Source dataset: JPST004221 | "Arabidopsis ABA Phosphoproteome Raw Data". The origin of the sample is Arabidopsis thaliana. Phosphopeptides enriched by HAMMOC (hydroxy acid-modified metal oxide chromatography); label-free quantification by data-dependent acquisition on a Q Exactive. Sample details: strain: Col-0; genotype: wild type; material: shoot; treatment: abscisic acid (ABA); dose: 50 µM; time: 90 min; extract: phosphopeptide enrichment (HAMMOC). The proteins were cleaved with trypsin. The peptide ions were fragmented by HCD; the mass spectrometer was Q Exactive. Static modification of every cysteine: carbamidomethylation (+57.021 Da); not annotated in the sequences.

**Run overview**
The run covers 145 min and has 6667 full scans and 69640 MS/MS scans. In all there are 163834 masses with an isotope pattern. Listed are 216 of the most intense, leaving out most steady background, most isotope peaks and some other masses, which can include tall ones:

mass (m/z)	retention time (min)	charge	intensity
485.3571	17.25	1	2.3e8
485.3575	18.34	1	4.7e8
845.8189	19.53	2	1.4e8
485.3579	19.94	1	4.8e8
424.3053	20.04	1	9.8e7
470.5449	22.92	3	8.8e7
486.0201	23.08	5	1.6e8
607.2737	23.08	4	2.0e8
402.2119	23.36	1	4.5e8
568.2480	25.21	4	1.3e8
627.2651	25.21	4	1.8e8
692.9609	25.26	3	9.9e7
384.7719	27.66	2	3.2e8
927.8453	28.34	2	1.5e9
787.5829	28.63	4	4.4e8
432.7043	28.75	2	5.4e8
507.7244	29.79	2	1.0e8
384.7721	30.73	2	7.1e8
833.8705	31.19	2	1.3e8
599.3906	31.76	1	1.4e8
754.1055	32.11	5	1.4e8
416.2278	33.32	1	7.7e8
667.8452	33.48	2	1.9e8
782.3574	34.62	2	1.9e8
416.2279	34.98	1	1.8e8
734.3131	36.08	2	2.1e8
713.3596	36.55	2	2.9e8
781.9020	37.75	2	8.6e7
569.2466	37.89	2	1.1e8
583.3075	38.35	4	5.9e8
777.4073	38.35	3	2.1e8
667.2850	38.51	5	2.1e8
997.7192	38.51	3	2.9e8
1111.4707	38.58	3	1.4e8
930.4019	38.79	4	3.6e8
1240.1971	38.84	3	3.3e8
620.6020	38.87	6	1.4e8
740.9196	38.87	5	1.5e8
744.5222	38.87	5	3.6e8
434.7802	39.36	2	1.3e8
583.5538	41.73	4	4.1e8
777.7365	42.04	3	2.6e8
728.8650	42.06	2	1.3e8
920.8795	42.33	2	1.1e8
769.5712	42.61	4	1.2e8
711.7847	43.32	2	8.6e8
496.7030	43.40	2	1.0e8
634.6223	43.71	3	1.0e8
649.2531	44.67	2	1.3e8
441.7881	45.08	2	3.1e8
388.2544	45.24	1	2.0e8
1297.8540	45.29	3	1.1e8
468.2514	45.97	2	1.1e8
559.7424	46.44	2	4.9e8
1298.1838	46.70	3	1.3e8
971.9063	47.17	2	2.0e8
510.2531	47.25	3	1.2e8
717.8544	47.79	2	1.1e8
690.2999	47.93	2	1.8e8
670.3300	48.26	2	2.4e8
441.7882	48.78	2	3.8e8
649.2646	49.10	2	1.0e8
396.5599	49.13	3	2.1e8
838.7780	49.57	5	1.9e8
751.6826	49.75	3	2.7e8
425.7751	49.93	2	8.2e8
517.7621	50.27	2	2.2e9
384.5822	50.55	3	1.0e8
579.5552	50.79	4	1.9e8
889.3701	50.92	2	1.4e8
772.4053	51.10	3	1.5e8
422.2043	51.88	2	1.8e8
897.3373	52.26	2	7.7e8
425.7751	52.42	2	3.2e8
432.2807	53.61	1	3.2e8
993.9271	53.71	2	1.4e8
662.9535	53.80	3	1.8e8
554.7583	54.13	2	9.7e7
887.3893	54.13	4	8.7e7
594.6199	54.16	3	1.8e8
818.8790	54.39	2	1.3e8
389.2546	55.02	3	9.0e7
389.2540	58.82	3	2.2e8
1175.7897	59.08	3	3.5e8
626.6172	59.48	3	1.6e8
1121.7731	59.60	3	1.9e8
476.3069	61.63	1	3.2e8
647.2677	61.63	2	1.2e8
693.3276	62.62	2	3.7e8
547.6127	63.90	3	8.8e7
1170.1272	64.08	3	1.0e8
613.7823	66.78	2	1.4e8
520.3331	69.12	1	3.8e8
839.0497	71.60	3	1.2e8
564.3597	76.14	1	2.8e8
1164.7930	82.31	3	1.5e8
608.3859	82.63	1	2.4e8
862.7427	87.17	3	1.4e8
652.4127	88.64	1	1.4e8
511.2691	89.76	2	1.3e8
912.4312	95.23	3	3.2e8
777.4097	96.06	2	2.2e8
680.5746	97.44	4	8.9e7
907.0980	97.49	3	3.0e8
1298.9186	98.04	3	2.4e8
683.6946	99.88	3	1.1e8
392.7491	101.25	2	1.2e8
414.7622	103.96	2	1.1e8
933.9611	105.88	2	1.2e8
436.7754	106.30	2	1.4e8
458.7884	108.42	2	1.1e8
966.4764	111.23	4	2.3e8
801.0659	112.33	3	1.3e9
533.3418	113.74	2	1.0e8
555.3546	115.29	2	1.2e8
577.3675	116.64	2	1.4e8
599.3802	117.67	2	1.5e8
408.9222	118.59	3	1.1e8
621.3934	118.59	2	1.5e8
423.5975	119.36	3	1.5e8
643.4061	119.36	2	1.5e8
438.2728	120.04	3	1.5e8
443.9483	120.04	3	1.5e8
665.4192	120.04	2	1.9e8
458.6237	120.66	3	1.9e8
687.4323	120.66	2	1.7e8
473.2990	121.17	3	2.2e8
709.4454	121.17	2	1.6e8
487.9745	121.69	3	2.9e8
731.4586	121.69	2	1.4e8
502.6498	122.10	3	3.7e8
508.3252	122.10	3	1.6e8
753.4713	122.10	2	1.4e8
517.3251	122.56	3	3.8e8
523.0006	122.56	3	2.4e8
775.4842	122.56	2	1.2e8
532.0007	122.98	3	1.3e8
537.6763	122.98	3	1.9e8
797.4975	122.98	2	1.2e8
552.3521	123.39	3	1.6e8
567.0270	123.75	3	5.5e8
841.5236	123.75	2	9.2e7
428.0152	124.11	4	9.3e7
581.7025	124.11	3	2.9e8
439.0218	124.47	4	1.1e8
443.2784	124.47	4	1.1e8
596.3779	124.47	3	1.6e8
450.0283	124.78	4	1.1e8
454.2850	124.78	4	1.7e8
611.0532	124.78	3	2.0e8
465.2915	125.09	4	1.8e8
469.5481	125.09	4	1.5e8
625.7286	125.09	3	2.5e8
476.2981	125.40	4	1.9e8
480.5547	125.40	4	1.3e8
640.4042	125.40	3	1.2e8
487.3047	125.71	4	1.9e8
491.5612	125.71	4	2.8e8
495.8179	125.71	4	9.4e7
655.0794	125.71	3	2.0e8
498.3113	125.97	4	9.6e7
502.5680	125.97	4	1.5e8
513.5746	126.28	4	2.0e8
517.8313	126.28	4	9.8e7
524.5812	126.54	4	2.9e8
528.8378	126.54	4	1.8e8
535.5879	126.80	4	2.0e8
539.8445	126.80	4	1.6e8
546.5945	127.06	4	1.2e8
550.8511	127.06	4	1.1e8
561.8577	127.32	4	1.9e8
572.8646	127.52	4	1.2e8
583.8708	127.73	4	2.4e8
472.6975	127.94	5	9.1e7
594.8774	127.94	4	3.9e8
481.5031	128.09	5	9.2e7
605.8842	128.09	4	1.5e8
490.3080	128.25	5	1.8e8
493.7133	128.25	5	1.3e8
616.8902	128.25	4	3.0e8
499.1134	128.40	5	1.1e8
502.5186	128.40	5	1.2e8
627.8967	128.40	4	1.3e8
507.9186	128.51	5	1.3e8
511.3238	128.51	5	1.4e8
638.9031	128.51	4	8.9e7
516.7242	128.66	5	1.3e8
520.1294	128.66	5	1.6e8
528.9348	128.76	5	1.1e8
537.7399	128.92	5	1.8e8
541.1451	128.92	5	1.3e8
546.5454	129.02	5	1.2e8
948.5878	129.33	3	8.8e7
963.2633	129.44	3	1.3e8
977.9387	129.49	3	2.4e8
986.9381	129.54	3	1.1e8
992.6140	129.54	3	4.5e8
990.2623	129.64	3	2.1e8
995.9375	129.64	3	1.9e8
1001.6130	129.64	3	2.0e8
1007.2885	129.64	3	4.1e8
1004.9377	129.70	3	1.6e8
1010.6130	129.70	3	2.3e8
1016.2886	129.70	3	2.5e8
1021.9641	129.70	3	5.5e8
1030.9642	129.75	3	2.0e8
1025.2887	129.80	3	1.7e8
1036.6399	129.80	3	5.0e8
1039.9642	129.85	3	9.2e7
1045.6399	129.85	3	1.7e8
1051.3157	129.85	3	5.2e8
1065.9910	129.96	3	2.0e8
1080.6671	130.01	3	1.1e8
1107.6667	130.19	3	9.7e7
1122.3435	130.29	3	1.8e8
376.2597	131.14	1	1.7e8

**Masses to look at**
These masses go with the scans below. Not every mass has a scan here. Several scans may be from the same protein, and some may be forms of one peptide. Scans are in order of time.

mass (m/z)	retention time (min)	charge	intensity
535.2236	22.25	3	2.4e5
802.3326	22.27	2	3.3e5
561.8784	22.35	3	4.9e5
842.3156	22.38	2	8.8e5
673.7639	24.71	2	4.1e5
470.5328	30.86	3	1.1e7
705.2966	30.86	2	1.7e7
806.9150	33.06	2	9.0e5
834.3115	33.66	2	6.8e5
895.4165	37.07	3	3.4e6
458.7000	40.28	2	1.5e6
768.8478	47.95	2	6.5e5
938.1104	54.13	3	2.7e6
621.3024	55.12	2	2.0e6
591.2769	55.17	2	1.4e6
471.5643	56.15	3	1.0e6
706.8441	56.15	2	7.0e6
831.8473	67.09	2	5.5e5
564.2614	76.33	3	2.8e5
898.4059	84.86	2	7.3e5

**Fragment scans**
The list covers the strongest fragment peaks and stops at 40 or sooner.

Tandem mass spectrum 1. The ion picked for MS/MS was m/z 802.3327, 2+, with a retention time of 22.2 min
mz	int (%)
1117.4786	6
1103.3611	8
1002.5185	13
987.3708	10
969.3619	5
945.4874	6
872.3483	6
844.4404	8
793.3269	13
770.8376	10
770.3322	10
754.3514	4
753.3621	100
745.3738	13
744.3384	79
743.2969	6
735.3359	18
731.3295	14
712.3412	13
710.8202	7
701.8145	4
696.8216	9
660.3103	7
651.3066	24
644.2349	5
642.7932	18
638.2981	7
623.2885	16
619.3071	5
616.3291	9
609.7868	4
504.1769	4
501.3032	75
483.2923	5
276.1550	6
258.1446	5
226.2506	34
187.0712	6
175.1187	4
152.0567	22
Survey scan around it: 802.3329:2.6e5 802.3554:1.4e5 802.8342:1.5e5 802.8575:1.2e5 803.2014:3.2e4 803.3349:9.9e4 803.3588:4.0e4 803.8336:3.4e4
Sequences that fit:
1. DATS[Phospho]M[Oxidation]GTVEDPKEK [0.95]
Source protein: Protein IQ-DOMAIN 32 (IQD32, Q9FXI5)
Peak labels: b2 = 187.07 | y2-18 = 258.14 | y2 = 276.16 | y4-18 = 483.29 | y4 = 501.30 | b5-98 = 504.18 | y11-98(2+) = 609.79 | y5 = 616.33 | y12-98(2+) = 660.31 | y6 = 745.37 | prec-64(2+) = 770.33 | prec-64(2+) iso1 = 770.84 | prec-18(2+) = 793.33 | y7 = 844.44 | y8 = 945.49 | y9 = 1002.52 | b10 = 1103.36

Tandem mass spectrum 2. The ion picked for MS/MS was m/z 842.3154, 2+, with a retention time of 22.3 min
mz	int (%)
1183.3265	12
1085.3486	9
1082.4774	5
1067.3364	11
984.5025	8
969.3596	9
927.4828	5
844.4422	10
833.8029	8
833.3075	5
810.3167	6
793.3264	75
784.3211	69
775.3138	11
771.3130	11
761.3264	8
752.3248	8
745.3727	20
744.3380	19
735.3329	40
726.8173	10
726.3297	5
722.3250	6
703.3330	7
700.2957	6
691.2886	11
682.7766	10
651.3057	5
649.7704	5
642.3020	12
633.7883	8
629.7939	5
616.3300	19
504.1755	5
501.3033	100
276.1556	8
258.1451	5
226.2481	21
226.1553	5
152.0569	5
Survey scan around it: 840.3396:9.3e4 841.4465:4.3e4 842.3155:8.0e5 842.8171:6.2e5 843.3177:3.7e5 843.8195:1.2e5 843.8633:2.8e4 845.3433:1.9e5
Relative to scan 1, the neutral mass is about 79.97 Da heavier. The peaks in common include that scan's y2, y4, y5, y6 and y7. Moved by the same mass: that scan's b10 to 1183.33, y9 to 1082.48.
Sequences that fit:
1. DATS[Phospho]M[Oxidation]GT[Phospho]VEDPKEK [0.95]
Source protein: Protein IQ-DOMAIN 32 (IQD32, Q9FXI5)
Peak labels: internal PK = 226.16 | y2-18 = 258.15 | y2 = 276.16 | y4 = 501.30 | b5-98 = 504.18 | y5 = 616.33 | y11-98(2+) = 649.77 | y12-98(2+) = 700.30 | y6 = 745.37 | prec-98(2+) = 793.33 | prec-64(2+) = 810.32 | prec-18(2+) = 833.31 | prec-17(2+) = 833.80 | y7 = 844.44 | y8-98 = 927.48 | y9-98 = 984.50 | y9 = 1082.48 | b10-98 = 1085.35 | b10 = 1183.33

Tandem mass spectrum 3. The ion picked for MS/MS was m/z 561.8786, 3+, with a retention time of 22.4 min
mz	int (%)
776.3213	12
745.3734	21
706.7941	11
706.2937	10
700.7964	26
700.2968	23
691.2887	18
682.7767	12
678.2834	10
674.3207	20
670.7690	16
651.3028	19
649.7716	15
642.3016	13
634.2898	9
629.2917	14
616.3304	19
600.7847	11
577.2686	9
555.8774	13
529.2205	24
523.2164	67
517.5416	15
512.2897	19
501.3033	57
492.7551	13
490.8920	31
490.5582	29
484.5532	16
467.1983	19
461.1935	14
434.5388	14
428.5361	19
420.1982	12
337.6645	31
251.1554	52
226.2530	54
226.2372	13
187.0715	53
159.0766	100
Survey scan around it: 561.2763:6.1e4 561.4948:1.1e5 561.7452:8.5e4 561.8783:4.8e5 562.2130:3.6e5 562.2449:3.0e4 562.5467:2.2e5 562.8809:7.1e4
Same neutral mass as scan 2, at another charge and at about the same time. Recurring here: that scan's y4, y5 and y6.
Sequences that fit:
1. DATS[Phospho]M[Oxidation]GT[Phospho]VEDPKEK [0.85]
Source protein: Protein IQ-DOMAIN 32 (IQD32, Q9FXI5)
Peak labels: a2 = 159.08 | b2 = 187.07 | y4(2+) = 251.16 | y9-98(2+) = 492.76 | y4 = 501.30 | prec-98(3+) = 529.22 | prec-18(3+) = 555.88 | y5 = 616.33 | y11-98(2+) = 649.77 | y12-98(2+) = 700.30 | y12-98(2+) iso1 = 700.80 | y6 = 745.37

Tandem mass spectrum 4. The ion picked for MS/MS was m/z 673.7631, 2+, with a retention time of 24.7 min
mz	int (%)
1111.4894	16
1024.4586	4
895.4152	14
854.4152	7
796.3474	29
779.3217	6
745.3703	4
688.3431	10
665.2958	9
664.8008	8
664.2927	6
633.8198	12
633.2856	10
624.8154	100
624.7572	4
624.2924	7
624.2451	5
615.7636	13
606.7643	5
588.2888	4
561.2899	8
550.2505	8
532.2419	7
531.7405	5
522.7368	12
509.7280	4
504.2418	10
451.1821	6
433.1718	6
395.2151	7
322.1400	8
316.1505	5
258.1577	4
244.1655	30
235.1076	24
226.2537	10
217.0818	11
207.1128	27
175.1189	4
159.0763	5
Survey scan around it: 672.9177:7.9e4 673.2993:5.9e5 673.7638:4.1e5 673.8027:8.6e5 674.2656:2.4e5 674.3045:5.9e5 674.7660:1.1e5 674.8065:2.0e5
Relative to scan 1, the neutral mass is about 257.14 Da lighter. Shifted by that mass: that scan's y4 to 244.17 (y2 here), y8 to 688.34 (y6 here), y9 to 745.37 (y7 here).
Sequences that fit:
1. DATS[Phospho]M[Oxidation]GTVEDPK [0.70]
2. DAT[Phospho]SM[Oxidation]GTVEDPK [0.20]
Source protein: Protein IQ-DOMAIN 32 (IQD32, Q9FXI5)
Peak labels (first sequence): a2 = 159.08 | y2 = 244.17 | y10-98(2+) = 531.74 | y10-98(2+) iso1 = 532.24 | y6 = 688.34 | y7 = 745.37

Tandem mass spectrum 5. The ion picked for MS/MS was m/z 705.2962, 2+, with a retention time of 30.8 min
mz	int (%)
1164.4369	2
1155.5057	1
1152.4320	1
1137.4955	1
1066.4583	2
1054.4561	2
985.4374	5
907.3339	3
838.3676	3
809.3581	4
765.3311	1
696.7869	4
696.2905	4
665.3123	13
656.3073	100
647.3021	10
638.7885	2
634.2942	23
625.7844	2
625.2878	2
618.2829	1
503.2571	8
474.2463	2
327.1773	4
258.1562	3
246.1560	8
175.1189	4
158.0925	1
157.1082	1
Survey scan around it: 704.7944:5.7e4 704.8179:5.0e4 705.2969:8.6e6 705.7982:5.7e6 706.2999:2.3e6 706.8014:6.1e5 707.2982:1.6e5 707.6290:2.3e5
Sequences that fit:
1. RTS[Phospho]FGYDQEAR [0.99]
Source protein: Protein IQ-DOMAIN 32 (IQD32, Q9FXI5)
Peak labels: y1-18 = 157.11 | y1-17 = 158.09 | y1 = 175.12 | y2 = 246.16 | b2 = 258.16 | b3-98 = 327.18 | b4-98 = 474.25 | y4 = 503.26 | y5 = 618.28 | prec-98(2+) = 656.31 | prec-18(2+) = 696.29 | prec-17(2+) = 696.79 | b7-98 = 809.36 | y7 = 838.37 | b7 = 907.33 | y8 = 985.44 | y9-98 = 1054.46 | b9-98 = 1066.46 | b10-98 = 1137.50 | y9 = 1152.43 | y10-98 = 1155.51 | b9 = 1164.44

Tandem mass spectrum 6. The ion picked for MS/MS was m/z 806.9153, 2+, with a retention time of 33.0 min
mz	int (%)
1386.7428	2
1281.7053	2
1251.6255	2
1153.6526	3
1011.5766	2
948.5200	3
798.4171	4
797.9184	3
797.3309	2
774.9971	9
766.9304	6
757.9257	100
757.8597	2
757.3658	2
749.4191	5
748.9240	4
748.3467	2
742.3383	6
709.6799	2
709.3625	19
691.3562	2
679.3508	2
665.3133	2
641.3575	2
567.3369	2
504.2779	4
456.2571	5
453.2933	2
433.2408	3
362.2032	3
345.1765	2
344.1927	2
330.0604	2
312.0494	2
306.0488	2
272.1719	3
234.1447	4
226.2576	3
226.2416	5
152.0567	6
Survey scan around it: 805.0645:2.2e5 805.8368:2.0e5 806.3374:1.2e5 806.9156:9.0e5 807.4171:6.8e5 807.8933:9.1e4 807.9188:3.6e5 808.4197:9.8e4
Sequences that fit:
1. RKVS[Phospho]NPSFIAAQSK [0.90]
Source protein: Protein IQ-DOMAIN 32 (IQD32, Q9FXI5)
Peak labels: y2 = 234.14 | y3-18 = 344.19 | y3-17 = 345.18 | y3 = 362.20 | y4 = 433.24 | b4-98 = 453.29 | y5 = 504.28 | b5-98 = 567.34 | b12-98(2+) = 641.36 | b5 = 665.31 | prec-98(2+) = 757.93 | y9 = 948.52 | b9-98 = 1011.58 | b11-98 = 1153.65 | b11 = 1251.63 | b12-98 = 1281.71

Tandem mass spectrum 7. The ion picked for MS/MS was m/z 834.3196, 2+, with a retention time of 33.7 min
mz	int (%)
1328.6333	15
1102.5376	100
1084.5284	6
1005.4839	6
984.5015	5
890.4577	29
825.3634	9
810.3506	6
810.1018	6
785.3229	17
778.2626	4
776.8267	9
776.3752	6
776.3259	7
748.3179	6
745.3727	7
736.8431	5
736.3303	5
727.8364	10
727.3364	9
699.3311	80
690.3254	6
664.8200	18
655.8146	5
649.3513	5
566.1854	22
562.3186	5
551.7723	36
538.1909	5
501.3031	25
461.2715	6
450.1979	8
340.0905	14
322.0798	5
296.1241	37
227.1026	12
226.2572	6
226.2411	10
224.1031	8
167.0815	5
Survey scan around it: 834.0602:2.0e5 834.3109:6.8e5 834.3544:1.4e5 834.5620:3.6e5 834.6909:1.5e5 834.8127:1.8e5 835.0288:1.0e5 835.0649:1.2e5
Sequences that fit:
1. DAT[Phospho]S[Phospho]MGTVEDPKEK [0.25]
2. DATS[Phospho]MGT[Phospho]VEDPKEK [0.25]
3. DAT[Phospho]SMGT[Phospho]VEDPKEK [0.15]
Source protein: Protein IQ-DOMAIN 32 (IQD32, Q9FXI5), if the peptide is right
Peak labels (first sequence): a3 = 340.09 | y4 = 501.30 | y6 = 745.37 | prec-98(2+) = 785.32 | y9-18 = 984.50

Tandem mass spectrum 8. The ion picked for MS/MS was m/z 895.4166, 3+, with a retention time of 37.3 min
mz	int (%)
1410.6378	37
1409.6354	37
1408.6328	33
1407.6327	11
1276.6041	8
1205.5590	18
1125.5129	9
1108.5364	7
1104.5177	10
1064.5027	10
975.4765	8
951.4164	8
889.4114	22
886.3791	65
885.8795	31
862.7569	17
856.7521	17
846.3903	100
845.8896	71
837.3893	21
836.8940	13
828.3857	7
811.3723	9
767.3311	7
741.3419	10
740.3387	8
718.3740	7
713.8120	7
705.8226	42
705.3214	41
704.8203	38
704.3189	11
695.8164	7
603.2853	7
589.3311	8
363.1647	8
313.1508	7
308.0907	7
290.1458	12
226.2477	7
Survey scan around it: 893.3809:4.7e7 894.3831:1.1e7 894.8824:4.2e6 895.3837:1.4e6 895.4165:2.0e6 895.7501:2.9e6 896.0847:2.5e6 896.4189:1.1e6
Sequences that fit:
1. ITSS[Phospho]PKQEIGTGEATEQEEGKEQK [0.65]
2. IT[Phospho]SSPKQEIGTGEATEQEEGKEQK [0.15]
3. ITS[Phospho]SPKQEIGTGEATEQEEGKEQK [0.10]
Source protein: Protein IQ-DOMAIN 32 (IQD32, Q9FXI5)
Peak labels (first sequence): y5 = 589.33 | y10(2+) = 603.29 | b13-18(2+) = 695.82 | b13(2+) = 704.82 | b13(2+) iso1 = 705.32 | b13(2+) iso2 = 705.82 | y6 = 718.37 | b14(2+) = 740.34 | prec-98(3+) = 862.76 | prec-18(3+) = 889.41 | b8 = 951.42 | y8 = 975.48 | b9 = 1064.50 | y9 = 1104.52 | y20(2+) = 1108.54 | y10 = 1205.56 | y11 = 1276.60 | b13 = 1408.63 | b13 iso1 = 1409.64 | b13 iso2 = 1410.64

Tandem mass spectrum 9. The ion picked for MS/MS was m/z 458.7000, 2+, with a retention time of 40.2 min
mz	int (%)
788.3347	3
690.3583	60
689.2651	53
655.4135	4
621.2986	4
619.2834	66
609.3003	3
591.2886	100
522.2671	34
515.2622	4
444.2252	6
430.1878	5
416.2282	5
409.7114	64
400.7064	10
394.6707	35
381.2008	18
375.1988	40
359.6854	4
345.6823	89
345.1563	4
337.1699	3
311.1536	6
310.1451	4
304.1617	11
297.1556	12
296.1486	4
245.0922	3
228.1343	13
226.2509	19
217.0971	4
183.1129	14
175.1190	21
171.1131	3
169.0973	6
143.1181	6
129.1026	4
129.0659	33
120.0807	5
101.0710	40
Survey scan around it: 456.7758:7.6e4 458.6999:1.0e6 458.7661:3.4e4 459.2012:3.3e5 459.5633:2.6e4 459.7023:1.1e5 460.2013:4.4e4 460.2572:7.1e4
Sequences that fit:
1. GAVS[Phospho]FAER [0.99]
Source protein: Phosphatidylinositol 4-phosphate 5-kinase 9 (PIP5K9, Q8L850)
Peak labels: a2 = 101.07 | imm. F = 120.08 | b2 = 129.07 | internal AV-28 = 143.12 | internal AV = 171.11 | y1 = 175.12 | b3 = 228.13 | y5-98(2+) = 296.15 | b4-98 = 297.16 | y2 = 304.16 | y6-98(2+) = 345.68 | y3 = 375.20 | y7-98(2+) = 381.20 | y6(2+) = 394.67 | prec-98(2+) = 409.71 | y7(2+) = 430.19 | b5-98 = 444.23 | b6-98 = 515.26 | y4 = 522.27 | y5-98 = 591.29 | y5 = 689.27 | y6-98 = 690.36 | y6 = 788.33

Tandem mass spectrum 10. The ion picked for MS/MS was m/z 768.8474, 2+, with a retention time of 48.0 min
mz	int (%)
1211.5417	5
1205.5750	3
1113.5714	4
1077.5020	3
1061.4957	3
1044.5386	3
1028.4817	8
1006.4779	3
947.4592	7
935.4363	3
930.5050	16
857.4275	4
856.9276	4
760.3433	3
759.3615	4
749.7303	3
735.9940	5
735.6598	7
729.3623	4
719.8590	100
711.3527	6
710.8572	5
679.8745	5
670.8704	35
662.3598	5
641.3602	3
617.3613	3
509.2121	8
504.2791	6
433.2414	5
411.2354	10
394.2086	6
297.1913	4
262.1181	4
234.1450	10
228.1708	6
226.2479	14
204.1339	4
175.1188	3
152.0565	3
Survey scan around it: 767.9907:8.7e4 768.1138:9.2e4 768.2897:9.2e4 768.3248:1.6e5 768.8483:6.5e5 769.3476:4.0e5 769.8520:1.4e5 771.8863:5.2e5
Compared with scan 6, the neutral mass is about 76.14 Da lighter. The peaks in common include scan 6's y2, y4 and y5.
Sequences that fit:
1. KVS[Phospho]NPS[Phospho]FIAAQSK [0.99]
Source protein: Protein IQ-DOMAIN 32 (IQD32, Q9FXI5)
Peak labels: b2 = 228.17 | y2 = 234.15 | b3-98 = 297.19 | b4-98 = 411.24 | y4 = 433.24 | y5 = 504.28 | b4 = 509.21 | y6 = 617.36 | prec-98(2+) = 719.86 | y9-98 = 930.51 | b8-98 = 935.44 | b9-98 = 1006.48 | y9 = 1028.48 | y10-98 = 1044.54 | b11-98 = 1205.58 | y11-98 = 1211.54

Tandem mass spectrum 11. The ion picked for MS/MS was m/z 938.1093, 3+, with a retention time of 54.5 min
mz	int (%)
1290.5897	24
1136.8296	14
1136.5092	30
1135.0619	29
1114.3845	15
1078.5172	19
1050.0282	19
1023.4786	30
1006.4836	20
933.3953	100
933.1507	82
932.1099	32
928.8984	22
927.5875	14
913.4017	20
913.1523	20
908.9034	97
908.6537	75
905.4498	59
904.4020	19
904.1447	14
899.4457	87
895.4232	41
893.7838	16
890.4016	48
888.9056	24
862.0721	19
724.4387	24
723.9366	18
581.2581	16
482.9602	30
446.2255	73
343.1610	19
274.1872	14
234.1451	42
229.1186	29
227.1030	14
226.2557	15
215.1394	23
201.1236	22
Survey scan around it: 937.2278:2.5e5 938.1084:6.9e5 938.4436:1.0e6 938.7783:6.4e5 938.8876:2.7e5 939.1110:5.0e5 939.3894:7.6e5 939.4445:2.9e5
Sequences that fit:
1. VENAKDEVEISATHHEPVIST[Phospho]PDSK [0.55]
2. VENAKDEVEISATHHEPVIS[Phospho]TPDSK [0.30]
Source protein: Protein IQ-DOMAIN 32 (IQD32, Q9FXI5)
Peak labels (first sequence): a2 = 201.12 | b2 = 229.12 | y2 = 234.15 | b3 = 343.16 | y4 = 446.23 | y23(3+) = 862.07 | b16(2+) = 895.42 | prec-98(3+) = 905.45 | prec-18(3+) = 932.11 | y9 = 1023.48 | b19(2+) = 1050.03 | b21-98(2+) = 1135.06

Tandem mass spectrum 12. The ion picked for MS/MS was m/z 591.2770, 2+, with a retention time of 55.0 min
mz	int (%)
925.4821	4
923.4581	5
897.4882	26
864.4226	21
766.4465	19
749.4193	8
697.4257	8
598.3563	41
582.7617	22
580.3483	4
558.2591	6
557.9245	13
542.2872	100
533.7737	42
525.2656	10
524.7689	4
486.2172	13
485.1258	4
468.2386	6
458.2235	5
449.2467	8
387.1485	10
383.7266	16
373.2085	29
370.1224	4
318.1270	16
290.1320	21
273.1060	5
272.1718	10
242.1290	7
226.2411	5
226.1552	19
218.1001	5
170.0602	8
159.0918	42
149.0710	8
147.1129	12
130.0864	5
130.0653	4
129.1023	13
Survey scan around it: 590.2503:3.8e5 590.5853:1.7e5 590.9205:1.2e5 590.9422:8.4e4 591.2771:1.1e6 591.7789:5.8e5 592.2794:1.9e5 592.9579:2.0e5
Sequences that fit:
1. WMS[Phospho]VPKPEK [0.99]
Source protein: Protein IQ-DOMAIN 32 (IQD32, Q9FXI5)
Peak labels: y1-18 = 129.10 | y1-17 = 130.09 | y1 = 147.11 | imm. W = 159.09 | internal PK = 226.16 | a2 = 290.13 | b2 = 318.13 | y3 = 373.21 | y7-98(2+) = 383.73 | b3-98 = 387.15 | y8-98(2+) = 449.25 | b3 = 485.13 | b4-98 = 486.22 | prec-98(2+) = 542.29 | y5-18 = 580.35 | prec-17(2+) = 582.76 | y5 = 598.36 | y6 = 697.43 | y7-98 = 766.45 | y7 = 864.42 | y8-98 = 897.49

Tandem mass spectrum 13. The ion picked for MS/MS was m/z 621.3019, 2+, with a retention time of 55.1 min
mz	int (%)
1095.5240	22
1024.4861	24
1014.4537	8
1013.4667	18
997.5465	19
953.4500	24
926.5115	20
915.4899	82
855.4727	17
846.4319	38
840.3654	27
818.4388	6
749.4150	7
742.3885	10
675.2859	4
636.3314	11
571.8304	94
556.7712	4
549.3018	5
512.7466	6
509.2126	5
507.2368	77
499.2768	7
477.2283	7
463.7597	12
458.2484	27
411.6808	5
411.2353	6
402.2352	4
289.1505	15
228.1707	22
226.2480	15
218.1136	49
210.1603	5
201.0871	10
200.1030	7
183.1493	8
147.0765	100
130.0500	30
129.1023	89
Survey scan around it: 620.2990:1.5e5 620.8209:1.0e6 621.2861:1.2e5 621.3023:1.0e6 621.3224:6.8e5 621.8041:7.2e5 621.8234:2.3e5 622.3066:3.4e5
Sequences that fit:
1. KVS[Phospho]NPSFIAAQ [0.99]
Source protein: Protein IQ-DOMAIN 32 (IQD32, Q9FXI5)
Peak labels: y1-17 = 130.05 | y1 = 147.08 | y2-18 = 200.10 | y2-17 = 201.09 | b2-18 = 210.16 | y2 = 218.11 | b2 = 228.17 | y3 = 289.15 | y4 = 402.24 | b4-98 = 411.24 | b7-18(2+) = 411.68 | b9-98(2+) = 463.76 | b8(2+) = 477.23 | b10-98(2+) = 499.28 | b4 = 509.21 | b9(2+) = 512.75 | y5 = 549.30 | y6 = 636.33 | b6-18 = 675.29 | b7-98 = 742.39 | b7 = 840.37 | b8-98 = 855.47 | b9-98 = 926.51 | b8 = 953.45 | b10-98 = 997.55 | b9 = 1024.49 | b10 = 1095.52

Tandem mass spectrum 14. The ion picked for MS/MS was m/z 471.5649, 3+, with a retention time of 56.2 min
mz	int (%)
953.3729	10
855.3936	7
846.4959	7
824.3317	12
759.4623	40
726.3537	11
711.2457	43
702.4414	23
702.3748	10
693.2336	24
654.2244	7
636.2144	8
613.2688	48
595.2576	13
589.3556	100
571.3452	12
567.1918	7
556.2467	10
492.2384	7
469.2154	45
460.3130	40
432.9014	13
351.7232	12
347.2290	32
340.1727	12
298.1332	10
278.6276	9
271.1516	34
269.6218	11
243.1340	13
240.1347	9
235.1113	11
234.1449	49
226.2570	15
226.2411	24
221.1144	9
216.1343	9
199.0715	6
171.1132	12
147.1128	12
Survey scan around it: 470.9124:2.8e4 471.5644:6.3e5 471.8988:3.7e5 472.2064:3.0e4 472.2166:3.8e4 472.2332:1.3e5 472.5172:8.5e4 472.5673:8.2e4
Sequences that fit:
1. RNS[Phospho]ESGLELLSK [0.99]
Source protein: Xyloglucan glycosyltransferase 4 (CSLC4, Q9LJP4)
Peak labels: y1 = 147.11 | internal GL = 171.11 | y2-18 = 216.13 | y2 = 234.14 | b4-98(2+) = 235.11 | internal LE = 243.13 | b2 = 271.15 | b5-98(2+) = 278.63 | b3-98 = 340.17 | y3 = 347.23 | y6(2+) = 351.72 | y4 = 460.31 | b4-98 = 469.22 | b5-98 = 556.25 | b4 = 567.19 | y5-18 = 571.35 | y5 = 589.36 | b6-98 = 613.27 | b5-18 = 636.21 | b5 = 654.22 | b6-18 = 693.23 | y6 = 702.44 | b6 = 711.25 | b7-98 = 726.35 | y7 = 759.46 | b7 = 824.33 | y8 = 846.50 | b8-98 = 855.39 | b8 = 953.37

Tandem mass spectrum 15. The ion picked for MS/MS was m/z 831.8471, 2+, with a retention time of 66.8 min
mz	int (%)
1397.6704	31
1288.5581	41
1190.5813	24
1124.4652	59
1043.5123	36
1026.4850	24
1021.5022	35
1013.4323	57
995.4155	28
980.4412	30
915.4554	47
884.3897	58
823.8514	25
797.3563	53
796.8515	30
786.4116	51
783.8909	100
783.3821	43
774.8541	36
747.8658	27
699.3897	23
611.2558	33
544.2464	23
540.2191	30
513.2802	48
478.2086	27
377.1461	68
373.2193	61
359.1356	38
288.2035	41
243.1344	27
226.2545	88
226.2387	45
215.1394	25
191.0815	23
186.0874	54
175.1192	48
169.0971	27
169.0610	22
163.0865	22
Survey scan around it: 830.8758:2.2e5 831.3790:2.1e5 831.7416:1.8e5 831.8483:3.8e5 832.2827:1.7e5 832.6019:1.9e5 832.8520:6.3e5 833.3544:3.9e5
Sequences that fit:
1. IEEDVTSEVEM[Oxidation]AS[Phospho]K [0.35]
2. NAFSPMNEEMT[Phospho]RR [0.10]
3. IEEDVTS[Phospho]EVEM[Oxidation]ASK [0.05]
Source protein: Protein IQ-DOMAIN 32 (IQD32, Q9FXI5), if the peptide is right
Peak labels (first sequence): a2 = 215.14 | b2 = 243.13

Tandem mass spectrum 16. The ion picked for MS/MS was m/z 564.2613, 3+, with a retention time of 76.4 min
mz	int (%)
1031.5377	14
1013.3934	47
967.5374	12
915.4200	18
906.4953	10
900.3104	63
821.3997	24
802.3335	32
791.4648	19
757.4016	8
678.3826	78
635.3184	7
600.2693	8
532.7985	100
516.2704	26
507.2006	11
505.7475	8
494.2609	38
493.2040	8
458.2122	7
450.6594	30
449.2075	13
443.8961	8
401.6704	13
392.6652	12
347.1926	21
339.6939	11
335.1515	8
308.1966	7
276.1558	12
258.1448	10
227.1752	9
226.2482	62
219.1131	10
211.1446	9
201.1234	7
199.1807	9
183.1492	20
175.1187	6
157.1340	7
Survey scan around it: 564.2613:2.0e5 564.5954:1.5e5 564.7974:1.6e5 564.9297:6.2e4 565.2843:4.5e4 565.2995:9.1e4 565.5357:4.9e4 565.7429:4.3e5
Sequences that fit:
1. TGRSS[Phospho]ESDLLAFAEK [0.45]
2. TGRS[Phospho]SESDLLAFAEK [0.35]
3. T[Phospho]GRSSESDLLAFAEK [0.10]
4. TGRSSES[Phospho]DLLAFAEK [0.05]
Source protein: Xyloglucan glycosyltransferase 4 (CSLC4, Q9LJP4)
Peak labels (first sequence): internal LL-28 = 199.18 | internal AF = 219.11 | internal LL = 227.18 | y2-18 = 258.14 | y2 = 276.16 | y6(2+) = 339.69 | y3 = 347.19 | b8-98(2+) = 401.67 | b8(2+) = 450.66 | b9-98(2+) = 458.21 | y4 = 494.26 | b9(2+) = 507.20 | b6-98 = 600.27 | y6 = 678.38 | y7 = 791.46 | b8-98 = 802.33 | b8 = 900.31 | y8 = 906.50 | b9-98 = 915.42 | b9 = 1013.39

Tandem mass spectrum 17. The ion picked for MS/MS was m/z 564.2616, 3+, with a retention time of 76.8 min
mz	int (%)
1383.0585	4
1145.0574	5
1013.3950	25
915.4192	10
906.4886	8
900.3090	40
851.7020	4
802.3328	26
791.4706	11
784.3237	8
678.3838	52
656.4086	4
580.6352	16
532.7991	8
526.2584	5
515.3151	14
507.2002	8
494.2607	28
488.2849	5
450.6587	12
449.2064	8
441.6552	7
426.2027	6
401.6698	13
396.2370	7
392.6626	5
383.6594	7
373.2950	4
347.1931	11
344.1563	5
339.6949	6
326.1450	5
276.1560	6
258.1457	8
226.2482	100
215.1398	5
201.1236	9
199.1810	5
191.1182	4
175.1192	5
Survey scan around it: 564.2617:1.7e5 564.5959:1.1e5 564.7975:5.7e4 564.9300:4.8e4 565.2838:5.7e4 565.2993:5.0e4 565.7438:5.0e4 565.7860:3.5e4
Sequences that fit:
1. TGRSS[Phospho]ESDLLAFAEK [0.40]
2. TGRS[Phospho]SESDLLAFAEK [0.30]
3. T[Phospho]GRSSESDLLAFAEK [0.10]
4. TGRSSES[Phospho]DLLAFAEK [0.10]
Source protein: Xyloglucan glycosyltransferase 4 (CSLC4, Q9LJP4)
Peak labels (first sequence): y2-18 = 258.15 | y2 = 276.16 | y6(2+) = 339.69 | b7-98(2+) = 344.16 | y3 = 347.19 | y7(2+) = 396.24 | b8-98(2+) = 401.67 | b8-18(2+) = 441.66 | b8(2+) = 450.66 | y4 = 494.26 | b9(2+) = 507.20 | y6 = 678.38 | y7 = 791.47 | b8-98 = 802.33 | b8 = 900.31 | y8 = 906.49 | b9-98 = 915.42 | b9 = 1013.40

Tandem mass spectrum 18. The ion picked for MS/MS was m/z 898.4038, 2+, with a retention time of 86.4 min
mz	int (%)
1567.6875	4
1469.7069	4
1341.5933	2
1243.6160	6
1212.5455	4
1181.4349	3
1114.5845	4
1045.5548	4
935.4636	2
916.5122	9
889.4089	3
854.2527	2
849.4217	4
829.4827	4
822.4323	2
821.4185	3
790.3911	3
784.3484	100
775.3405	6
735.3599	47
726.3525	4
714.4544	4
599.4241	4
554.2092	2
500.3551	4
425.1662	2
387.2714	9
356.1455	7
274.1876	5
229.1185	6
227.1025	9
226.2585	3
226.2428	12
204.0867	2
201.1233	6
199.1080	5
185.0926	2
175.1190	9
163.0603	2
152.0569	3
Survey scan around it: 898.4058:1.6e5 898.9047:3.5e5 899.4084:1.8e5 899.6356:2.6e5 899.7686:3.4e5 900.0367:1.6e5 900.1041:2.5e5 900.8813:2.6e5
Sequences that fit:
1. VEPEES[Phospho]ESDDVIIVR [0.99]
Source protein: Protein IQ-DOMAIN 32 (IQD32, Q9FXI5)
Peak labels: y1 = 175.12 | internal EP-28 = 199.11 | a2 = 201.12 | internal EP = 227.10 | b2 = 229.12 | y2 = 274.19 | internal EPE = 356.15 | y3 = 387.27 | y4 = 500.36 | y5 = 599.42 | y6 = 714.45 | y13-98(2+) = 735.36 | y13-18(2+) = 775.34 | y13(2+) = 784.35 | y7 = 829.48 | prec-98(2+) = 849.42 | y8 = 916.51 | y9 = 1045.55 | y10-98 = 1114.58 | y10 = 1212.55 | y11-98 = 1243.62 | y11 = 1341.59 | y13-98 = 1469.71 | y13 = 1567.69

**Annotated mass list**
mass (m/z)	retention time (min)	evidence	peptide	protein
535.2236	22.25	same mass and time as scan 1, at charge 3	DATS[Phospho]M[Oxidation]GTVEDPKEK	IQD32
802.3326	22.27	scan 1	DATS[Phospho]M[Oxidation]GTVEDPKEK	IQD32
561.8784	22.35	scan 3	DATS[Phospho]M[Oxidation]GT[Phospho]VEDPKEK	IQD32
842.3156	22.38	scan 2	DATS[Phospho]M[Oxidation]GT[Phospho]VEDPKEK	IQD32
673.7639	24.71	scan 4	DATS[Phospho]M[Oxidation]GTVEDPK (site uncertain)	IQD32
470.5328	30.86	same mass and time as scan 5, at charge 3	RTS[Phospho]FGYDQEAR	IQD32
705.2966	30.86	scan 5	RTS[Phospho]FGYDQEAR	IQD32
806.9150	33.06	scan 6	RKVS[Phospho]NPSFIAAQSK	IQD32
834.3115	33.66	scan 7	DAT[Phospho]S[Phospho]MGTVEDPKEK (only a guess)	IQD32, if the peptide is right
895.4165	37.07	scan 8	ITSS[Phospho]PKQEIGTGEATEQEEGKEQK (site uncertain)	IQD32
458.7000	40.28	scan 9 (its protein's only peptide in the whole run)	GAVS[Phospho]FAER	PIP5K9 (rests on one peptide)
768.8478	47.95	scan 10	KVS[Phospho]NPS[Phospho]FIAAQSK	IQD32
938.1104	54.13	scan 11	VENAKDEVEISATHHEPVIST[Phospho]PDSK (site uncertain)	IQD32
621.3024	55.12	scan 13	KVS[Phospho]NPSFIAAQ	IQD32
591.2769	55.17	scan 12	WMS[Phospho]VPKPEK	IQD32
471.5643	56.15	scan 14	RNS[Phospho]ESGLELLSK	CSLC4
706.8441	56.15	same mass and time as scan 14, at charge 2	RNS[Phospho]ESGLELLSK	CSLC4
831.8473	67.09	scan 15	IEEDVTSEVEM[Oxidation]AS[Phospho]K (only a guess)	IQD32, if the peptide is right
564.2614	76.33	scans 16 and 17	TGRSS[Phospho]ESDLLAFAEK (site uncertain)	CSLC4
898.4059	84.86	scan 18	VEPEES[Phospho]ESDDVIIVR	IQD32

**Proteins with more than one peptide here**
- Scans 1, 2, 3, 4, 5, 6, 8, 10, 11, 12, 13 and 18: 10 peptides of Protein IQ-DOMAIN 32 (IQD32, Q9FXI5). These scans cover residues 188-202, 339-347, 456-469, 577-615, 677-700 and 704-714 of its 794 residues. Scans 7 and 15 may belong here too.
- Scans 14, 16 and 17: 2 peptides of Xyloglucan glycosyltransferase 4 (CSLC4, Q9LJP4). These scans cover residues 558-572 and 579-590 of its 673 residues.